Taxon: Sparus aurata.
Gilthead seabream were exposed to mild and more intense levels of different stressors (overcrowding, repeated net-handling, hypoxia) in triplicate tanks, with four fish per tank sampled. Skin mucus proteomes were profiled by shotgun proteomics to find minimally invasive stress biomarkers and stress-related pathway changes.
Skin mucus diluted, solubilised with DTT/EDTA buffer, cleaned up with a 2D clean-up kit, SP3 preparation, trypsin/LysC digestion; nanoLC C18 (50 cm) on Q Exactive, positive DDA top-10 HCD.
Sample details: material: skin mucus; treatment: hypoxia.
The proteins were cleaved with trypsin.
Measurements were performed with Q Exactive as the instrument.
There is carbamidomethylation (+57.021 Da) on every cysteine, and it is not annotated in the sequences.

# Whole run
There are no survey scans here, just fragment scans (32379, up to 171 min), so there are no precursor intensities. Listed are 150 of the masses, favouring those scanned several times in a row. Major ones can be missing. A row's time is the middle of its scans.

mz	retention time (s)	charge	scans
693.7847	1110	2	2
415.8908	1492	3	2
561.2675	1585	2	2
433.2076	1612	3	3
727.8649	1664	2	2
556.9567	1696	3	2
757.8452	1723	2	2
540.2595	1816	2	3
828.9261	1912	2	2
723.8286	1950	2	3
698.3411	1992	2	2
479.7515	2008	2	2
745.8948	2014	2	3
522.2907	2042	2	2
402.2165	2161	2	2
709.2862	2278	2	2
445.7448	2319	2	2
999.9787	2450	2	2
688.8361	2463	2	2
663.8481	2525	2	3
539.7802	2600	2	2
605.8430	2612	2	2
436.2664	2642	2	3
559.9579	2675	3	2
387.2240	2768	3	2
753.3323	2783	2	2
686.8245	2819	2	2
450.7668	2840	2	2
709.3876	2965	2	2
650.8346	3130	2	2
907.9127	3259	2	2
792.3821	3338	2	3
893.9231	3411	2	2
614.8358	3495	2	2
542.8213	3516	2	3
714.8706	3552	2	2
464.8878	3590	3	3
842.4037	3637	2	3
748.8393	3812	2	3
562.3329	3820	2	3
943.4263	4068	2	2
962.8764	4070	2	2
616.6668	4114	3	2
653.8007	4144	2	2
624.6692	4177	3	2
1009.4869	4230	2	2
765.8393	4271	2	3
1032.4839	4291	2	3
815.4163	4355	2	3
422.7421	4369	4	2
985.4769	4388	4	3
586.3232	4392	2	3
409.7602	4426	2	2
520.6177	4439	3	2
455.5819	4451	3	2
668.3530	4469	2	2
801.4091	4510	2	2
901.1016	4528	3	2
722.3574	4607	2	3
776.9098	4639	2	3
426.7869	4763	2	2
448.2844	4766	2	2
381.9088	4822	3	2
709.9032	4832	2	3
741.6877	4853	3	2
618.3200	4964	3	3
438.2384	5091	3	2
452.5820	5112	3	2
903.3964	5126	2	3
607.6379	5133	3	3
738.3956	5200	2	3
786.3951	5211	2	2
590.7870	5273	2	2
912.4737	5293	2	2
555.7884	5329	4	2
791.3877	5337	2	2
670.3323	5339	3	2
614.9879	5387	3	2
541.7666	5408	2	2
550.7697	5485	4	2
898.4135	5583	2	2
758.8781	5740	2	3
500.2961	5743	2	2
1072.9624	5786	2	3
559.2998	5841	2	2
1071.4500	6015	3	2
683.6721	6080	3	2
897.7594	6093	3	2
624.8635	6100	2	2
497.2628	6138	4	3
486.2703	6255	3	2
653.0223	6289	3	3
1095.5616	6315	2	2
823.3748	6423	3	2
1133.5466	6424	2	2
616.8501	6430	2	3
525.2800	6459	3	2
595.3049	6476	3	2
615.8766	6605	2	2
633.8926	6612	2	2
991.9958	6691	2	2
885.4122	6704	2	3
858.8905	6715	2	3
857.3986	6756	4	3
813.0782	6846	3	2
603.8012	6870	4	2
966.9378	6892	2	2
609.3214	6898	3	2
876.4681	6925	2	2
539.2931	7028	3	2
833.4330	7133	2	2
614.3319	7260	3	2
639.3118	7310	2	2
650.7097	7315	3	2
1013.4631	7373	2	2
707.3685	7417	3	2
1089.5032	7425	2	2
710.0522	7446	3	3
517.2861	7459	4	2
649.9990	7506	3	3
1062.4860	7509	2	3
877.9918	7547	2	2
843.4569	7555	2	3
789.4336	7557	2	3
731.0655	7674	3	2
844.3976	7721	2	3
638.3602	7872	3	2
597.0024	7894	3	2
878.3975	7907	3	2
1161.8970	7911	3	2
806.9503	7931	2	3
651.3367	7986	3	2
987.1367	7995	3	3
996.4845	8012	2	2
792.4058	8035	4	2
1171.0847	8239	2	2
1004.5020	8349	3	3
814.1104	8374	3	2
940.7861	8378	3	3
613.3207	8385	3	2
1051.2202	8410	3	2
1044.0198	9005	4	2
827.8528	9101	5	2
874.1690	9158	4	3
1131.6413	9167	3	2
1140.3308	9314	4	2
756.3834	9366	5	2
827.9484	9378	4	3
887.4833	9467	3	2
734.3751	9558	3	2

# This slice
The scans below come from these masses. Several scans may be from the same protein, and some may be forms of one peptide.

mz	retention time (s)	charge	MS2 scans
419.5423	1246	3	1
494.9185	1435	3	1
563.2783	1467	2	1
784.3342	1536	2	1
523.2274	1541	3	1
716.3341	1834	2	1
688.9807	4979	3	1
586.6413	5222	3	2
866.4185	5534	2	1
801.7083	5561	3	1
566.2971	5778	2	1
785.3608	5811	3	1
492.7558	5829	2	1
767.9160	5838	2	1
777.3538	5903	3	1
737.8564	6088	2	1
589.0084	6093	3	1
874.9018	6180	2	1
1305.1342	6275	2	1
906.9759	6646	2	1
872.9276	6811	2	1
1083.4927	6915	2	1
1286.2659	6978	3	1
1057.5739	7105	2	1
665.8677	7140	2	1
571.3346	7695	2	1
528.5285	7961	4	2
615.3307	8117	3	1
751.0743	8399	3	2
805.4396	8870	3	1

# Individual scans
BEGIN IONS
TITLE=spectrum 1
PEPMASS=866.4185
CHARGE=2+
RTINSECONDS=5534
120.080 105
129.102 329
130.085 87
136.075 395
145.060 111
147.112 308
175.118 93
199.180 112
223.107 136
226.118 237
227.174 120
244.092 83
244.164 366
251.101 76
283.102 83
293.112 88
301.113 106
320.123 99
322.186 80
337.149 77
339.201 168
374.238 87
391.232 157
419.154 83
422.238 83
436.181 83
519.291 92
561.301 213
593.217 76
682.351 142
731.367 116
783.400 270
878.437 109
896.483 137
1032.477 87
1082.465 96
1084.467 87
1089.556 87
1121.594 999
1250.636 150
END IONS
What it could be:
1. GSSSYEPQITYQFPK, confident
Matched peaks:
y9	1121.594
immonium Y	136.075
y2	244.164
y1-H2O	129.102
y1	147.112
y6	783.400
internal PQ	226.118
y9++	561.301
internal PQI	339.201
y3	391.232
y10	1250.636
y5	682.351
y7	896.483
internal SY-CO	223.107
internal PQITYQ	731.367
b2	145.060
b4-H2O	301.113
immonium F	120.080
y4	519.291
internal YE	293.112
y1-NH3	130.085
internal SY	251.101
b6-H2O	593.217

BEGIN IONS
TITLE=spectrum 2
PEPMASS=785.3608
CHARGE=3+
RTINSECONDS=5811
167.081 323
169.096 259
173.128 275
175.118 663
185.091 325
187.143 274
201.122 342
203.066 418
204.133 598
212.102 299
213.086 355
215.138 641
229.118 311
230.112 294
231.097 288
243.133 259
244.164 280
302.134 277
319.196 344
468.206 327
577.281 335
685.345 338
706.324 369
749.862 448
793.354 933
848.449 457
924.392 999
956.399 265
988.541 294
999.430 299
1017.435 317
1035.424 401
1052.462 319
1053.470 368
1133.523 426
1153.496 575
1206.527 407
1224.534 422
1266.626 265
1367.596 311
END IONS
What it could be:
1. SDVEEQDTLLATQMSEEETAK, probable
Matched peaks:
y8	924.392
y7	793.354
internal TL	215.138
y10	1153.496
y11	1224.534
b2	203.066
y11-H2O	1206.527
y9-NH3	1035.424
y6	706.324
y9 isotope	1053.470
internal ET-H2O	213.086
y3	319.196
y2-NH3	201.122
y5	577.281
y9	1052.462
b9	1017.435
internal VE	229.118
internal TQ-H2O	212.102
b9-H2O	999.430
internal TQ	230.112
internal ET	231.097
b3	302.134
internal TL-CO	187.143

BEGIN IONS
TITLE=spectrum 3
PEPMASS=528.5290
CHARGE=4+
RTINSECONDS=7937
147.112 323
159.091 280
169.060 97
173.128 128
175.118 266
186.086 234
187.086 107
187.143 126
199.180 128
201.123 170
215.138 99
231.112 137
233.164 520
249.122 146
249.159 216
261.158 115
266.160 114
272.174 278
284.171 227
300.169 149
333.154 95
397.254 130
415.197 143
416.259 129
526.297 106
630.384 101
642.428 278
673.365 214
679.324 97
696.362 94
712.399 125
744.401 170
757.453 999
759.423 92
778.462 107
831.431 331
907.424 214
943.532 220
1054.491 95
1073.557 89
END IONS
What it could be:
1. LFGQLAGHDVEISAFELHK, confident
Matched peaks:
a2	233.164
y7	831.431
y1	147.112
y2	284.171
y5	673.365
y6	744.401
b3-H2O	300.169
y3	397.254
b2	261.158
y2-H2O	266.160
y4	526.297
internal FGQ	333.154
y9	1073.557

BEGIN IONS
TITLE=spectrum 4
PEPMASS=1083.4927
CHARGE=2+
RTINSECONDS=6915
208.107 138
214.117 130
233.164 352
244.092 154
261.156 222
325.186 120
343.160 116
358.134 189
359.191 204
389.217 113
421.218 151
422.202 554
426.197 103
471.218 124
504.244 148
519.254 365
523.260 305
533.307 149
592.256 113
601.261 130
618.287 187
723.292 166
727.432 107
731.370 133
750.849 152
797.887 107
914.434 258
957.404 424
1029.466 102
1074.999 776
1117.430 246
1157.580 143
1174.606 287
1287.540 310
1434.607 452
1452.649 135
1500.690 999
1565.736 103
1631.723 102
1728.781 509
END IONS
What it could be:
1. [Gln->pyro-Glu]-QPVNPM[Oxidation]PSSSLDYLDNAYR, probable
Matched peaks:
y13	1500.690
b4	422.202
b5	519.254
y4	523.260
y7	914.434
y13++	750.849
internal LDN	343.160
y8	1029.466
Probable second peptide in the scan: FIQDNIFGICPHMTDDNK (2+), giving y2 261.156, b3 389.217, b4 504.244, y5 592.256, b5 618.287, y6 723.292, b6 731.370, y8 957.404, y9 1117.430, y11 1287.540, y12 1434.607

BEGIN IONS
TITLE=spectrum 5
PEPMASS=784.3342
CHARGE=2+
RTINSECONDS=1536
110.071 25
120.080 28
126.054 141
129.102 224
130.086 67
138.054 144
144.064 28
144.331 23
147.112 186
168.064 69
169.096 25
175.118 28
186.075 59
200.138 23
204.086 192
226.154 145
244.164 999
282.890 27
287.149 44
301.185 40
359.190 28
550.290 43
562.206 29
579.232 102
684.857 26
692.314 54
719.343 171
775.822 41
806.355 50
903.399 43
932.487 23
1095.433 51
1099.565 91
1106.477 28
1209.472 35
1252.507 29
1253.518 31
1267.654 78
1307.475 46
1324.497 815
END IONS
What it could be:
1. FRCDINCENDPK, confident
Matched peaks:
y2	244.164
b10	1324.497
y1-H2O	129.102
y1	147.112
y2-H2O	226.154
b4	579.232
y1-NH3	130.086
b5	692.314
b8	1095.433
b6	806.355
b10-NH3	1307.475
b2-NH3	287.149
precursor-NH3++	775.822
b9	1209.472
b4-NH3	562.206
immonium F	120.080
y3	359.190

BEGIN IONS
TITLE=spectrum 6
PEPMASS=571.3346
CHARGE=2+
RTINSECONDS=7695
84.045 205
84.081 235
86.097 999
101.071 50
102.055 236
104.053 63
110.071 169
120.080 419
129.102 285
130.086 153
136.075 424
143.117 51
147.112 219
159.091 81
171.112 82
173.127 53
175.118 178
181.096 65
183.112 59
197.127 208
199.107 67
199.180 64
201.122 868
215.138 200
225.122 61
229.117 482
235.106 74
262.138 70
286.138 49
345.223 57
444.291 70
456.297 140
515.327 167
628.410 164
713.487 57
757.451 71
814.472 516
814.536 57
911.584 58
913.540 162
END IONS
What it could be:
1. DLVGELAVAVR, confident
Matched peaks:
immonium L/I	86.097
a2	201.122
y8	814.472
b2	229.117
immonium E	102.055
immonium E-H2O	84.045
y1	175.118
y5	515.327
y6	628.410
y9	913.540
internal AV	171.112
y7	757.451
y4	444.291
y3	345.223
internal AV-CO	143.117
internal VGE	286.138

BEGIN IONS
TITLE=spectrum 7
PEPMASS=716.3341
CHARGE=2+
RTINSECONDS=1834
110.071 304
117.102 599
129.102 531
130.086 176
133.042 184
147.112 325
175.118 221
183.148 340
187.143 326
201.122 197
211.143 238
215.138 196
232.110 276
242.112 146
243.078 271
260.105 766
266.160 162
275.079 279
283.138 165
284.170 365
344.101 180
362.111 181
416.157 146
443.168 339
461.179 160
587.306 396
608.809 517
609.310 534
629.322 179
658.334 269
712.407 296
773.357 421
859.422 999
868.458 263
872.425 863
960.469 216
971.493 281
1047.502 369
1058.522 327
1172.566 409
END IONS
What it could be:
1. VCNSVVDTCLHK, probable
Matched peaks:
y7	872.425
b2	260.105
y1-H2O	129.102
y6	773.357
y10	1172.566
y2	284.170
b4-H2O	443.168
y9	1058.522
y1	147.112
immonium H	110.071
y8	971.493
a2	232.110
y5	658.334
immonium C(cam)	133.042
internal CNS	362.111
internal CNS-H2O	344.101
y1-NH3	130.086
y2-H2O	266.160
b4	461.179

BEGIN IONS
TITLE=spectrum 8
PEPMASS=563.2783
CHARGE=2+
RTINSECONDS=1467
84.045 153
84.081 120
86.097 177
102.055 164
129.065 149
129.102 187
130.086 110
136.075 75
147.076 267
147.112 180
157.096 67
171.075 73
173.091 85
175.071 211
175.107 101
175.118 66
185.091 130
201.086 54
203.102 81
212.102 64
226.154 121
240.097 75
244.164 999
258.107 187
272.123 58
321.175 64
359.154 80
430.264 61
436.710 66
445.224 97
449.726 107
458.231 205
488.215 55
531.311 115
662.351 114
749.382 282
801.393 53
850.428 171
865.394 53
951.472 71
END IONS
What it could be:
1. SSTTSMTSVPK, probable
Matched peaks:
y2	244.164
y7	749.382
a2	147.076
b2	175.071
y1-H2O	129.102
b3-H2O	258.107
y1	147.112
y8	850.428
internal TT-H2O	185.091
y2-H2O	226.154
immonium K-NH3	84.081
y5	531.311
y6	662.351
y1-NH3	130.086
internal TT-CO	175.107
internal TT	203.102
b4-H2O	359.154
y9	951.472
y4	430.264

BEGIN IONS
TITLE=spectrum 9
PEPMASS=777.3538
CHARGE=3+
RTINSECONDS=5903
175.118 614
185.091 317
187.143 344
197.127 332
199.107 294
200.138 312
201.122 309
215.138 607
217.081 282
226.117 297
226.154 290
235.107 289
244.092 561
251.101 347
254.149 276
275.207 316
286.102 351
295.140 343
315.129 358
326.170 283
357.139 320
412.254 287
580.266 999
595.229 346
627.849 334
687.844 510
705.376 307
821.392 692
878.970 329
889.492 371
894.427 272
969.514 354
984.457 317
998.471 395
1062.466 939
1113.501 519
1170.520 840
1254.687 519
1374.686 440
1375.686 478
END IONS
What it could be:
1. DTSAVTWEGNLMMHEESPPAK, possible
Matched peaks:
b3-H2O	286.102
b4-H2O	357.139
y2-H2O	200.138
y2-NH3	201.122
y4	412.254
b2	217.081
y8	894.427

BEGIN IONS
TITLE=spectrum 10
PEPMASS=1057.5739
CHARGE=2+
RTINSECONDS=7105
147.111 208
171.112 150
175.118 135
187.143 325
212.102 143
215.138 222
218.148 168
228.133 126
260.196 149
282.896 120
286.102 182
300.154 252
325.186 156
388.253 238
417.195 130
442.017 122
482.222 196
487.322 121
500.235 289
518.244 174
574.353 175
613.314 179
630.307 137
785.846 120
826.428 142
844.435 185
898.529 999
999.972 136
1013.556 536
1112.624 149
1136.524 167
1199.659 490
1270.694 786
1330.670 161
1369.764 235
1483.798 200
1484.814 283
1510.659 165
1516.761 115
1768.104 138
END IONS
What it could be:
1. TISSELNVASVDPNLSVAVAK, confident
Matched peaks:
y9	898.529
y13	1270.694
y10	1013.556
y12	1199.659
a2	187.143
b5-H2O	500.235
y15 isotope	1484.814
y4	388.253
y14	1369.764
b2	215.138
y1	147.111
y15	1483.798
b8	844.435
b6-H2O	613.314
y6	574.353
b5	518.244
y2	218.148
internal PNL	325.186
internal VA	171.112
y11	1112.624
internal PN	212.102
b8-H2O	826.428
internal ISSE	417.195
internal LN	228.133
y5	487.322

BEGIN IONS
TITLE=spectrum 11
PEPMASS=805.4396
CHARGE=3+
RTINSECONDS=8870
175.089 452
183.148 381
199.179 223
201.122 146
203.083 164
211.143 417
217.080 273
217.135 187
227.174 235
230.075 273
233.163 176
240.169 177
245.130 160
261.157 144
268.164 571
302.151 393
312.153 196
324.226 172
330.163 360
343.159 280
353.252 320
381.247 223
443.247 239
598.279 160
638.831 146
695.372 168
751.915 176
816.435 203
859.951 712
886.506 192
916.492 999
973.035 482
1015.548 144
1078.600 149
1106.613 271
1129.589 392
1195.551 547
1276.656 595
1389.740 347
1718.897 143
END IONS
What it could be:
1. AMGPLILSELLFNENIRDQIK, confident
Matched peaks:
y15++	916.492
y14++	859.951
y10	1276.656
internal GPL	268.164
y16++	973.035
a2	175.089
internal PL	211.143
y9	1129.589
internal PL-CO	183.148
internal LSE	330.163
y11	1389.740
internal SE	217.080
y19++	1106.613
internal ILSE	443.247
internal LI	227.174
internal LI-CO	199.179
internal GPLI	381.247
y13++	816.435
internal LSE-H2O	312.153
y7	886.506
y12++	751.915
internal LF-CO	233.163
internal PLI	324.226
y11++	695.372
b2	203.083
internal LS	201.122
y10++	638.831
internal LF	261.157
y8	1015.548
y14	1718.897

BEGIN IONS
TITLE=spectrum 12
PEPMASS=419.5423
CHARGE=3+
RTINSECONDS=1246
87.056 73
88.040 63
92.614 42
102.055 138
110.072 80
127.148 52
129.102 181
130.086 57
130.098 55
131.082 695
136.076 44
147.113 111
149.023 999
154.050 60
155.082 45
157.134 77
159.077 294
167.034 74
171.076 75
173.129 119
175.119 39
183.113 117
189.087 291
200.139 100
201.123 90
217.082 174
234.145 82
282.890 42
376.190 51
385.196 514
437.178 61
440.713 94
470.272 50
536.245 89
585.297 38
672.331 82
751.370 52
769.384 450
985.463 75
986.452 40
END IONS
What it could be:
1. SAISEPSDHVSK, confident
Matched peaks:
a2	131.082
y7++	385.196
y7	769.384
b2	159.077
internal SE-CO	189.087
y1-H2O	129.102
internal SE	217.082
immonium E	102.055
internal IS-CO	173.129
internal IS-H2O	183.113
y1	147.113
y8-H2O++	440.713
internal IS	201.123
internal PSDHV	536.245
y2	234.145
immonium H	110.072
y9	985.463
immonium D	88.040
internal PSDH	437.178
y1-NH3	130.086
y7-H2O	751.370
y7-H2O++	376.190
y4	470.272

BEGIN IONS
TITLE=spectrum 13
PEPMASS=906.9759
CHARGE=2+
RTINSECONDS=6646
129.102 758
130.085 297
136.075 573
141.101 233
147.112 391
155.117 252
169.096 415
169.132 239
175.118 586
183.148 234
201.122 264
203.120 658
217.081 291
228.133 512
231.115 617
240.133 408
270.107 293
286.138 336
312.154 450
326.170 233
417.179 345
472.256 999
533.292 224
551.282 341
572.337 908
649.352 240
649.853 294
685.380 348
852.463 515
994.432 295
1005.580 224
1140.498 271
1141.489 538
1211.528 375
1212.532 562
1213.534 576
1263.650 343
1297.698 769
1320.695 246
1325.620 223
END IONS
What it could be:
1. VMVGEPLDEASLPSLQK, likely
Matched peaks:
y5	572.337
y12	1297.698
y1-H2O	129.102
a2	203.120
b2	231.115
y1	147.112
internal MVGE	417.179
internal VGE	286.138
y1-NH3	130.085
y12++ isotope	649.853
y12++	649.352
internal PLD	326.170

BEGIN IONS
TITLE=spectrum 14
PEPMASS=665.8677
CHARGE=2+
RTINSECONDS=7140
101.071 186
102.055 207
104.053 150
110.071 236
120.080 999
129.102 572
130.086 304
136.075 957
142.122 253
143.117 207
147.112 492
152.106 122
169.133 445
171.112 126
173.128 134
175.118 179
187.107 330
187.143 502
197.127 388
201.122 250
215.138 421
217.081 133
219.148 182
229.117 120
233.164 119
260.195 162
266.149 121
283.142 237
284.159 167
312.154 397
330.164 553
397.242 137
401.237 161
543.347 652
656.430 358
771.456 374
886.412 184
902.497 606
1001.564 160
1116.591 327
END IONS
What it could be:
1. LTDVMDLPSVIK, confident
Matched peaks:
y5	543.347
y8	902.497
y1-H2O	129.102
b3	330.164
a2	187.143
y1	147.112
b2	215.138
b3-H2O	312.154
b2-H2O	197.127
y7	771.456
y6	656.430
internal SV	187.107
y10	1116.591
y1-NH3	130.086
internal DL-CO	201.122
internal PSV	284.159
y2	260.195
y9	1001.564
immonium M	104.053
internal LPSV	397.242
internal TD	217.081
internal PSV-H2O	266.149
internal DL	229.117

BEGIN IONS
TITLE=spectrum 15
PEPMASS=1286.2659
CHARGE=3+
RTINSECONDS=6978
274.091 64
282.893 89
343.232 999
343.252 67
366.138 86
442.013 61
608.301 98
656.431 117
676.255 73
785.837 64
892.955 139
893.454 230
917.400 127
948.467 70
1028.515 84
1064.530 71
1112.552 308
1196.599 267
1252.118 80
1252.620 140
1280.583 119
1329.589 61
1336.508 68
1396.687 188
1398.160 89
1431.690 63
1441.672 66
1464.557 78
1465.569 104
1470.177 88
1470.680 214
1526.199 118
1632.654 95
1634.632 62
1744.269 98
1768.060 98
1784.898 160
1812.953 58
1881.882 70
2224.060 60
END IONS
What it could be: no confident match

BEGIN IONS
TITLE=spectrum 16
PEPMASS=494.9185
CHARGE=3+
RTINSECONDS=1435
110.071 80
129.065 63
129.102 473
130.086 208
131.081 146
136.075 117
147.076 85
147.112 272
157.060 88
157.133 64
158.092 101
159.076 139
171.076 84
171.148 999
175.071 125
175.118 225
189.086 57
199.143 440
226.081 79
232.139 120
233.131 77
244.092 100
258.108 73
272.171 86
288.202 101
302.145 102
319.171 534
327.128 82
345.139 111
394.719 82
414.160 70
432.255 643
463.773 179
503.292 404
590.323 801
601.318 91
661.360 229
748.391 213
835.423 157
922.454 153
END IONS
What it could be:
1. VVSSSTSSSASAISGR, confident
Matched peaks:
a2	171.148
y6	590.323
y4	432.255
y3	319.171
b2	199.143
y5	503.292
y7	661.360
y1	175.118
y8	748.391
y9	835.423
y10	922.454
internal SA-CO	131.081
internal SA	159.076
internal SS	175.071
y2	232.139
y3-NH3	302.145
y1-NH3	158.092
internal SS-H2O	157.060
internal SS-CO	147.076
internal ST-H2O	171.076
internal ST	189.086

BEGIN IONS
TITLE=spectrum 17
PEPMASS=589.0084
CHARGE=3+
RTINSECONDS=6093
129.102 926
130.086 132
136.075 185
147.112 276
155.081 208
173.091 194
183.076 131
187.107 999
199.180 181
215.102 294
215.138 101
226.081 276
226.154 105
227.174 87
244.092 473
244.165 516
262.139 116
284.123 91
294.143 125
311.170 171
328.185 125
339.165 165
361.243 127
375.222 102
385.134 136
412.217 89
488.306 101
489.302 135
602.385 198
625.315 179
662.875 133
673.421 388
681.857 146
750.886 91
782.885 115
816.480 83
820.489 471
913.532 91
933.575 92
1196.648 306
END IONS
What it could be:
1. DVIIKPDAPNTLLLDK, confident
Matched peaks:
a2	187.107
y1-H2O	129.102
y11	1196.648
b2	215.102
y1	147.112
y12++	662.875
y1-NH3	130.086
b3	328.185
y2	262.139
y3	375.222
y4	488.306
internal PDA	284.123
y8	913.532
internal KPDA	412.217
y7	816.480

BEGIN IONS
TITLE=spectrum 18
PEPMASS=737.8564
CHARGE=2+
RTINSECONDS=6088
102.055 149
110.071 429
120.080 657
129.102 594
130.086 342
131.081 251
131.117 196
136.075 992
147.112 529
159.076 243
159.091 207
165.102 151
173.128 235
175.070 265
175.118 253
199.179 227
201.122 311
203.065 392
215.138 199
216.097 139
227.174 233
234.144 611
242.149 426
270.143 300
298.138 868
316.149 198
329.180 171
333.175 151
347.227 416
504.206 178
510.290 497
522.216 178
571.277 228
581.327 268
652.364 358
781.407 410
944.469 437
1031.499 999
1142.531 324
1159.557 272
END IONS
What it could be:
1. DSLQSYEAAYLSK, confident
Matched peaks:
y9	1031.499
immonium Y	136.075
b3-H2O	298.138
y2	234.144
y1-H2O	129.102
y1	147.112
y4	510.290
y8	944.469
internal LQ	242.149
y3	347.227
y7	781.407
b2	203.065
y6	652.364
y1-NH3	130.086
y10-NH3	1142.531
internal SL	201.122
y10	1159.557
y5	581.327
a2	175.070
internal SL-CO	173.128
y10-H2O++	571.277
b3	316.149
internal SLQ	329.180
immonium E	102.055
internal QS	216.097

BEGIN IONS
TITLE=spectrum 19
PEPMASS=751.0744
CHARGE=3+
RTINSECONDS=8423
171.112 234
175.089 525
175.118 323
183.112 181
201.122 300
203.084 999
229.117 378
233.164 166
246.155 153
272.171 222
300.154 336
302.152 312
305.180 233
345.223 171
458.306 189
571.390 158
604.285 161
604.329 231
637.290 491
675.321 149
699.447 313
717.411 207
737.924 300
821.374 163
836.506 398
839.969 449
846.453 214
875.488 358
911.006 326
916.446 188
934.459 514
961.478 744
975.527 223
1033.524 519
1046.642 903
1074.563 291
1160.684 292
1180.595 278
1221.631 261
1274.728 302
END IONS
What it could be:
1. MAVEAAGFSLNNPLHQIIVAR, confident
Matched peaks:
b2	203.084
y9	1046.642
a2	175.089
y15++	839.969
y7	836.506
internal VE	229.117
y16++	875.488
internal AVE	300.154
y17++	911.006
y1	175.118
y6	699.447
b3	302.152
y11	1274.728
internal SL	201.122
y13++	737.924
y10	1160.684
internal AV	171.112
y18++	975.527
y4	458.306
internal SL-H2O	183.112
y3	345.223
y5	571.390
y2	246.155

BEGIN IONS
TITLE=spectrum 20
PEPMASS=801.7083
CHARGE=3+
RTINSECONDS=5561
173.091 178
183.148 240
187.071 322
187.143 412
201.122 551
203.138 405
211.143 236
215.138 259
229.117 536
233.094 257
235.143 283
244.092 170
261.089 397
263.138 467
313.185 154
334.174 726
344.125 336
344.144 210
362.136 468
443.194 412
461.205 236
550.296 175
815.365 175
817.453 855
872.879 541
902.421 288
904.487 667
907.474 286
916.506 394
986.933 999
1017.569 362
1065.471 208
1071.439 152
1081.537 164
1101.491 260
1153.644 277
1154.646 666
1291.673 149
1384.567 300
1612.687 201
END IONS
What it could be:
1. METVKPDTPEKEEDDIDIDAI, probable
Matched peaks:
b17++	986.933
b15++	872.879
b3	362.136
b4-H2O	443.194
y2	203.138
b2	261.089
b3-H2O	344.125
b8	902.421
a2	233.094
b4	461.205
internal DDI	344.144
b14-NH3	1612.687
b14++	815.365

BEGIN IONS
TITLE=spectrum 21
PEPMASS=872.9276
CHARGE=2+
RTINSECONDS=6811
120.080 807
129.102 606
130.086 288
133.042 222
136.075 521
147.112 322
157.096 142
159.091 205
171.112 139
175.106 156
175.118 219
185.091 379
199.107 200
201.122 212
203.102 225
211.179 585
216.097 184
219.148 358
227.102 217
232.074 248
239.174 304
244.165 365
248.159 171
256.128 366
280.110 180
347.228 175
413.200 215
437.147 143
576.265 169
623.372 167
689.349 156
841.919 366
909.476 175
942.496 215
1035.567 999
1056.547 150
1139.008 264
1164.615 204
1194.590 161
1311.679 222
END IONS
What it could be:
1. TTACFEPSLDYIVTK, confident
Matched peaks:
y9	1035.567
immonium F	120.080
y1-H2O	129.102
immonium Y	136.075
b2-H2O	185.091
b3-H2O	256.128
y1	147.112
y1-NH3	130.086
internal AC	232.074
b2	203.102
immonium C(cam)	133.042
y11	1311.679
internal EP	227.102
internal PSLD	413.200
internal SL	201.122
y10	1164.615
internal EP-CO	199.107
y3	347.228
y2	248.159
internal PSLDY	576.265
y5	623.372
internal PSLDYI	689.349
a2	175.106
internal CFE	437.147

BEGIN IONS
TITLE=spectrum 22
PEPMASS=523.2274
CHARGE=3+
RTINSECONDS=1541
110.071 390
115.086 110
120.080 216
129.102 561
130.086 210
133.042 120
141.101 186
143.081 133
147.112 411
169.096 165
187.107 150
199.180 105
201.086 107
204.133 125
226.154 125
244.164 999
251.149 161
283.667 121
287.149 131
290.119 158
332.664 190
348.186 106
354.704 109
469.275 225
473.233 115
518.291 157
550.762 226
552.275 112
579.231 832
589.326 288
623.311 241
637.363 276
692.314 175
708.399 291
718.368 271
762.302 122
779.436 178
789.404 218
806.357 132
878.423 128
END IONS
Same neutral mass as scan 5, in a different charge state and at about the same time. Shared peaks include that scan's b4, b5, b6, y1 and y2.
What it could be:
1. FRCDINCENDPK, confident
Matched peaks:
y2	244.164
b4	579.231
y1-H2O	129.102
y1	147.112
immonium F	120.080
y1-NH3	130.086
b5	692.314
b4++	290.119
b6	806.357
b2-NH3	287.149
y2-H2O	226.154
y6	762.302
immonium C(cam)	133.042
y4	473.233

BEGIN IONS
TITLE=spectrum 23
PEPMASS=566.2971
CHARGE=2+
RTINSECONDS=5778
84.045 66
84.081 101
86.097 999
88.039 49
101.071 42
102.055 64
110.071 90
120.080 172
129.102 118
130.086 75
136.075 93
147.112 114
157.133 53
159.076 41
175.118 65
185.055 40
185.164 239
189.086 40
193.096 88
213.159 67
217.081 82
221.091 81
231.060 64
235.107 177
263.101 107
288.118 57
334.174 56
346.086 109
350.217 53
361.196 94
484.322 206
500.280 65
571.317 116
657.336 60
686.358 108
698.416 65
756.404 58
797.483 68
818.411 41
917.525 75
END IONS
What it could be:
1. DFIVHLMEK, confident
Matched peaks:
immonium L/I	86.097
internal IV-CO	185.164
a2	235.107
immonium F	120.080
y1-H2O	129.102
y1	147.112
b2	263.101
immonium K-NH3	84.081
immonium H	110.071
y1-NH3	130.086
internal IV	213.159
immonium E-H2O	84.045
immonium E	102.055
y5	657.336
y6	756.404
internal IVH	350.217
a1	88.039
Probable second peptide in the scan: GYIVVDPVLR (2+), giving y1 175.118, b2 221.091, b3 334.174, y4 484.322, y6 698.416, y7 797.483

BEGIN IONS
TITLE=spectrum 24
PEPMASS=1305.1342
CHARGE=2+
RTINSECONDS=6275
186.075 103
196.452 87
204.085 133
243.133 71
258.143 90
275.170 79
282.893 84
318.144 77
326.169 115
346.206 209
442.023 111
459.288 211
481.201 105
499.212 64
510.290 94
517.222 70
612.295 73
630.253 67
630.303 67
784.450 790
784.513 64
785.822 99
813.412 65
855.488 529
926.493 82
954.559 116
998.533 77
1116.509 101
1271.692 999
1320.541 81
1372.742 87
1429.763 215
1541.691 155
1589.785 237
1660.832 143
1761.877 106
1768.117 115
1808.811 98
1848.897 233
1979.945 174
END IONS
What it could be:
1. IEGSGSVMSTACGTPGYVAPEVLAQK, confident
Matched peaks:
y12	1271.692
y7	784.450
y8	855.488
y15	1589.785
y18	1848.897
y14	1429.763
y4	459.288
y3	346.206
y19	1979.945
y16	1660.832
y9	954.559
internal PEV	326.169
y17	1761.877
internal PEVLA	510.290
y2-NH3	258.143
y13	1372.742
b14-H2O	1320.541
y2	275.170
internal SVM	318.144
b7-H2O	612.295
b2	243.133
b7	630.303

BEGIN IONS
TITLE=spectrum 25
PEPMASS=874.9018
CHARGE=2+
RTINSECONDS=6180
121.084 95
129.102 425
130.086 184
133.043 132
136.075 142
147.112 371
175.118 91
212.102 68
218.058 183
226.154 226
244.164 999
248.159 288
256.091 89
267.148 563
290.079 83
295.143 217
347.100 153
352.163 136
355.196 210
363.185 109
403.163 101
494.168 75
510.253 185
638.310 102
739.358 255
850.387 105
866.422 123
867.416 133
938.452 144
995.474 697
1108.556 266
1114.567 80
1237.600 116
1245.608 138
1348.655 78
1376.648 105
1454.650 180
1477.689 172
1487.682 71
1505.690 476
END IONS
What it could be:
1. FFGCELGAQTQFDTK, confident
Matched peaks:
y9	995.474
a2	267.148
y1-H2O	129.102
y1	147.112
y2	248.159
y10	1108.556
y6	739.358
b2	295.143
y4	510.253
y1-NH3	130.086
internal GC	218.058
y13	1454.650
internal GCE	347.100
y8	938.452
b3	352.163
y7	867.416
immonium C(cam)	133.043
y11	1237.600
y3	363.185
y7-NH3	850.387
y5	638.310
internal CEL	403.163
internal CE	290.079
internal FGCE	494.168
Probable second peptide in the scan: EASDLLRSELMMEPK (2+), giving y2 244.164, b10 1114.567, b11 1245.608, b12 1376.648, b13 1505.690

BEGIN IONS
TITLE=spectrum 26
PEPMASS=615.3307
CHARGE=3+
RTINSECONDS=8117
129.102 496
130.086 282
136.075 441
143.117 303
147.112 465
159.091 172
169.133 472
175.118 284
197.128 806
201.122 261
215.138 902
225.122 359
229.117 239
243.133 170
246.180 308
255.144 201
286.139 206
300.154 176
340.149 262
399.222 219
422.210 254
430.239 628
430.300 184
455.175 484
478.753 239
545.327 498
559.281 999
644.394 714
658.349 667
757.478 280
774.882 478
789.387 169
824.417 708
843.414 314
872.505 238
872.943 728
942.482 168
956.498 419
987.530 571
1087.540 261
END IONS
What it could be:
1. ASRKPLSSDLSVGEAGNR, possible
Matched peaks:
y1	175.118
y8	789.387
b9	942.482
Probable second peptide in the scan: ELDDLVDAIVK (2+), giving y1 147.112, b2 243.133, y2 246.180, y4 430.300, y5 545.327, y6 644.394, y7 757.478, y8 872.505, y9 987.530

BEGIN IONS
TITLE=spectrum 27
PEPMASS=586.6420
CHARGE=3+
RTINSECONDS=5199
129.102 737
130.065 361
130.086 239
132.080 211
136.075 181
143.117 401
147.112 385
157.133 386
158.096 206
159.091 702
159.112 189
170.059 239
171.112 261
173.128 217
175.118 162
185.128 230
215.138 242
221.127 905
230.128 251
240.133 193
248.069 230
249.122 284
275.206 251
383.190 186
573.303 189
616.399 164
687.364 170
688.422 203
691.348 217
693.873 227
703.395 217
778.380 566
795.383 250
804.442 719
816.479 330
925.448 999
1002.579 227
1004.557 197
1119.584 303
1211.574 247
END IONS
What it could be:
1. WAGGPGLDSITADEIKK, probable
Matched peaks:
y1-H2O	129.102
y7	804.442
immonium W	159.091
y1	147.112
y10	1119.584
y2	275.206
a2	230.128
y1-NH3	130.086
y13++	693.873
y6	703.395
y9	1004.557
internal PGLD	383.190

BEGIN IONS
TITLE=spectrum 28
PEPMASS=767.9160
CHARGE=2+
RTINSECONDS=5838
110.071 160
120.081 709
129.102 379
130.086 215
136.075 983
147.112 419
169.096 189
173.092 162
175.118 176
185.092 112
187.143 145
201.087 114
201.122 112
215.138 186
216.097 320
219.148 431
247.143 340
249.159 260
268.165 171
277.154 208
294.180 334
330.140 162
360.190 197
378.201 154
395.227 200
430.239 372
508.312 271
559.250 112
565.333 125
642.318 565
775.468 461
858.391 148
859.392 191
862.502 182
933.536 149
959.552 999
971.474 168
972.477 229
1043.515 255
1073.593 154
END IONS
What it could be:
1. VFTNNPSPAVLTFK, confident
Matched peaks:
y9	959.552
immonium F	120.081
y7	775.468
a2	219.148
y1	147.112
y1-H2O	129.102
b2	247.143
y2	294.180
internal TN	216.097
y4	508.312
y1-NH3	130.086
y2-NH3	277.154
y3	395.227
internal PA	169.096
internal LT	215.138
y8	862.502
internal PAV	268.165
internal TNN	330.140
y3-NH3	378.201
y10	1073.593
internal LT-CO	187.143
internal PSPAVL	565.333
b5-NH3	559.250
internal PS	185.092
Probable second peptide in the scan: LYTLALTDPDAPSR (2+), giving y1 175.118, y4 430.239, y6 642.318, y8 858.391, y9 971.474

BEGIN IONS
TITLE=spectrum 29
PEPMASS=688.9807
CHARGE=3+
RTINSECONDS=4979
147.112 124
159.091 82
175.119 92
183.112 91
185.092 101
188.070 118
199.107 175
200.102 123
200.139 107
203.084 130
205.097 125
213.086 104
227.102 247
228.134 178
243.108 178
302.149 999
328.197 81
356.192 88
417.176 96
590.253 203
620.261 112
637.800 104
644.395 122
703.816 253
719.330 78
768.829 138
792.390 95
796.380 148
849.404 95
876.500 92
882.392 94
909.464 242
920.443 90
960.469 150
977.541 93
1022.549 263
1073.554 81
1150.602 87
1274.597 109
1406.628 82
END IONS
What it could be:
1. LNPHREEEGSAGELEDPW, probable
Matched peaks:
y2	302.149
b13++	703.816
b2	228.134
y1	205.097
a2	200.139
y3	417.176
b16++	882.392
b13	1406.628
immonium W	159.091

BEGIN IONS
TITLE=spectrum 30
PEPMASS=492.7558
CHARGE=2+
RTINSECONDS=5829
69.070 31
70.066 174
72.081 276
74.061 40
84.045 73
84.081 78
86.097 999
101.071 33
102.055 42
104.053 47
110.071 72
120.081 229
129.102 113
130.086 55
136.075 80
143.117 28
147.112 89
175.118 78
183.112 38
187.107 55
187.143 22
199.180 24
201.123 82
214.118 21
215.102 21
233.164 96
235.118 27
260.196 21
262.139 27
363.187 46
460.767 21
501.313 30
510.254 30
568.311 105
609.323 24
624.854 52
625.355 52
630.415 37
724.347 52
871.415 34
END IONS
What it could be:
1. IFDVFTDK, confident
Matched peaks:
immonium L/I	86.097
immonium V	72.081
immonium F	120.081
y1-H2O	129.102
a2	233.164
y1	147.112
immonium K-NH3	84.081
y1-NH3	130.086
internal DV-CO	187.107
y6	724.347
y3	363.187
immonium T	74.061
y7	871.415
y4	510.254
y2	262.139
y5	609.323
internal DV	215.102

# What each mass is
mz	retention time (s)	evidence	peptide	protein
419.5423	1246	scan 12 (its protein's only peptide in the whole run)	SAISEPSDHVSK	SPEN (rests on one peptide)
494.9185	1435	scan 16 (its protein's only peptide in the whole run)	VVSSSTSSSASAISGR	Keratin, type I cytoskeletal 13-like (A0A671WDD1) (or a close relative) (rests on one peptide)
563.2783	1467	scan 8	SSTTSMTSVPK	PSMD2
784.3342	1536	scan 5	FRCDINCENDPK	NAGA
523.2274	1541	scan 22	FRCDINCENDPK	NAGA
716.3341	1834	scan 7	VCNSVVDTCLHK	ppm1bb
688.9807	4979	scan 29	LNPHREEEGSAGELEDPW	ppm1bb
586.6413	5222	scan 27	WAGGPGLDSITADEIKK	Profilin (A0A671WUP5)
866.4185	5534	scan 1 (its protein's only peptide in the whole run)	GSSSYEPQITYQFPK	DENND2D (rests on one peptide)
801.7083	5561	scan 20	METVKPDTPEKEEDDIDIDAI	EIF5
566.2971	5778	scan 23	DFIVHLMEK	CAMK1
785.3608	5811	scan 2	SDVEEQDTLLATQMSEEETAK	RAD50
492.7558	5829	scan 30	IFDVFTDK	NAGA
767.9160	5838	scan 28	VFTNNPSPAVLTFK	FCHO2
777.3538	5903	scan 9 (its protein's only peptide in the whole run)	DTSAVTWEGNLMMHEESPPAK (uncertain)	MSTO1, if the peptide is right (rests on one peptide)
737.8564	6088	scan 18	DSLQSYEAAYLSK	COG5
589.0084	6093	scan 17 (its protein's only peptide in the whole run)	DVIIKPDAPNTLLLDK	RABGGTB (rests on one peptide)
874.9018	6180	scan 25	FFGCELGAQTQFDTK	EIF5
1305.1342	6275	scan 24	IEGSGSVMSTACGTPGYVAPEVLAQK	CAMK1
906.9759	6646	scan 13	VMVGEPLDEASLPSLQK (uncertain)	CPS1, if the peptide is right
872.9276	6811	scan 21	TTACFEPSLDYIVTK	CPS1
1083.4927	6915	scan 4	[Gln->pyro-Glu]-QPVNPM[Oxidation]PSSSLDYLDNAYR	gnsb
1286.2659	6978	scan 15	unlabelled	-
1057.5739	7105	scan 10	TISSELNVASVDPNLSVAVAK	COG5
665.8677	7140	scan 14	LTDVMDLPSVIK	FUCA1
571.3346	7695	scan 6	DLVGELAVAVR	FUCA1
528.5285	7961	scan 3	LFGQLAGHDVEISAFELHK	Calpain-2 catalytic subunit (A0A671YMV5)
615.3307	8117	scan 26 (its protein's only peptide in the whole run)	ASRKPLSSDLSVGEAGNR (uncertain)	R3H domain containing 1 (A0A671YZ93), if the peptide is right (rests on one peptide)
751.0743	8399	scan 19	MAVEAAGFSLNNPLHQIIVAR	Calpain-2 catalytic subunit (A0A671YMV5)
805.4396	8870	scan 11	AMGPLILSELLFNENIRDQIK	EIF5

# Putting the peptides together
- Scans 3 and 19: 2 peptides of Calpain-2 catalytic subunit (LOC115597147, A0A671YMV5). These scans cover residues 537-555 and 629-649 of its 700 residues.
- Scans 5, 22 and 30: 2 peptides of Alpha-galactosidase (NAGA, A0A671WXG3). These scans cover residues 37-48 and 369-376 of its 435 residues.
- Scans 6 and 14: 2 peptides of Alpha-L-fucosidase (FUCA1, A0A671U1Y4). These scans cover residues 155-165 and 305-316 of its 458 residues.
- Scans 7 and 29: 2 peptides of Protein phosphatase 1B (ppm1bb, A0A671YVI7). These scans cover residues 266-277 and 365-382 of its 382 residues.
- Scans 10 and 18: 2 peptides of Conserved oligomeric Golgi complex subunit 5 (COG5, A0A671VF63). These scans cover residues 427-439 and 471-491 of its 815 residues.
- Scans 11, 20 and 25: 3 peptides of Eukaryotic translation initiation factor 5 (EIF5, A0A671WK97). These scans cover residues 56-70, 304-324 and 446-466 of its 466 residues.
- Scans 23 and 24: 2 peptides of Calcium/calmodulin dependent protein kinase I (CAMK1, A0A671W072). These scans cover residues 220-245 and 303-311 of its 418 residues.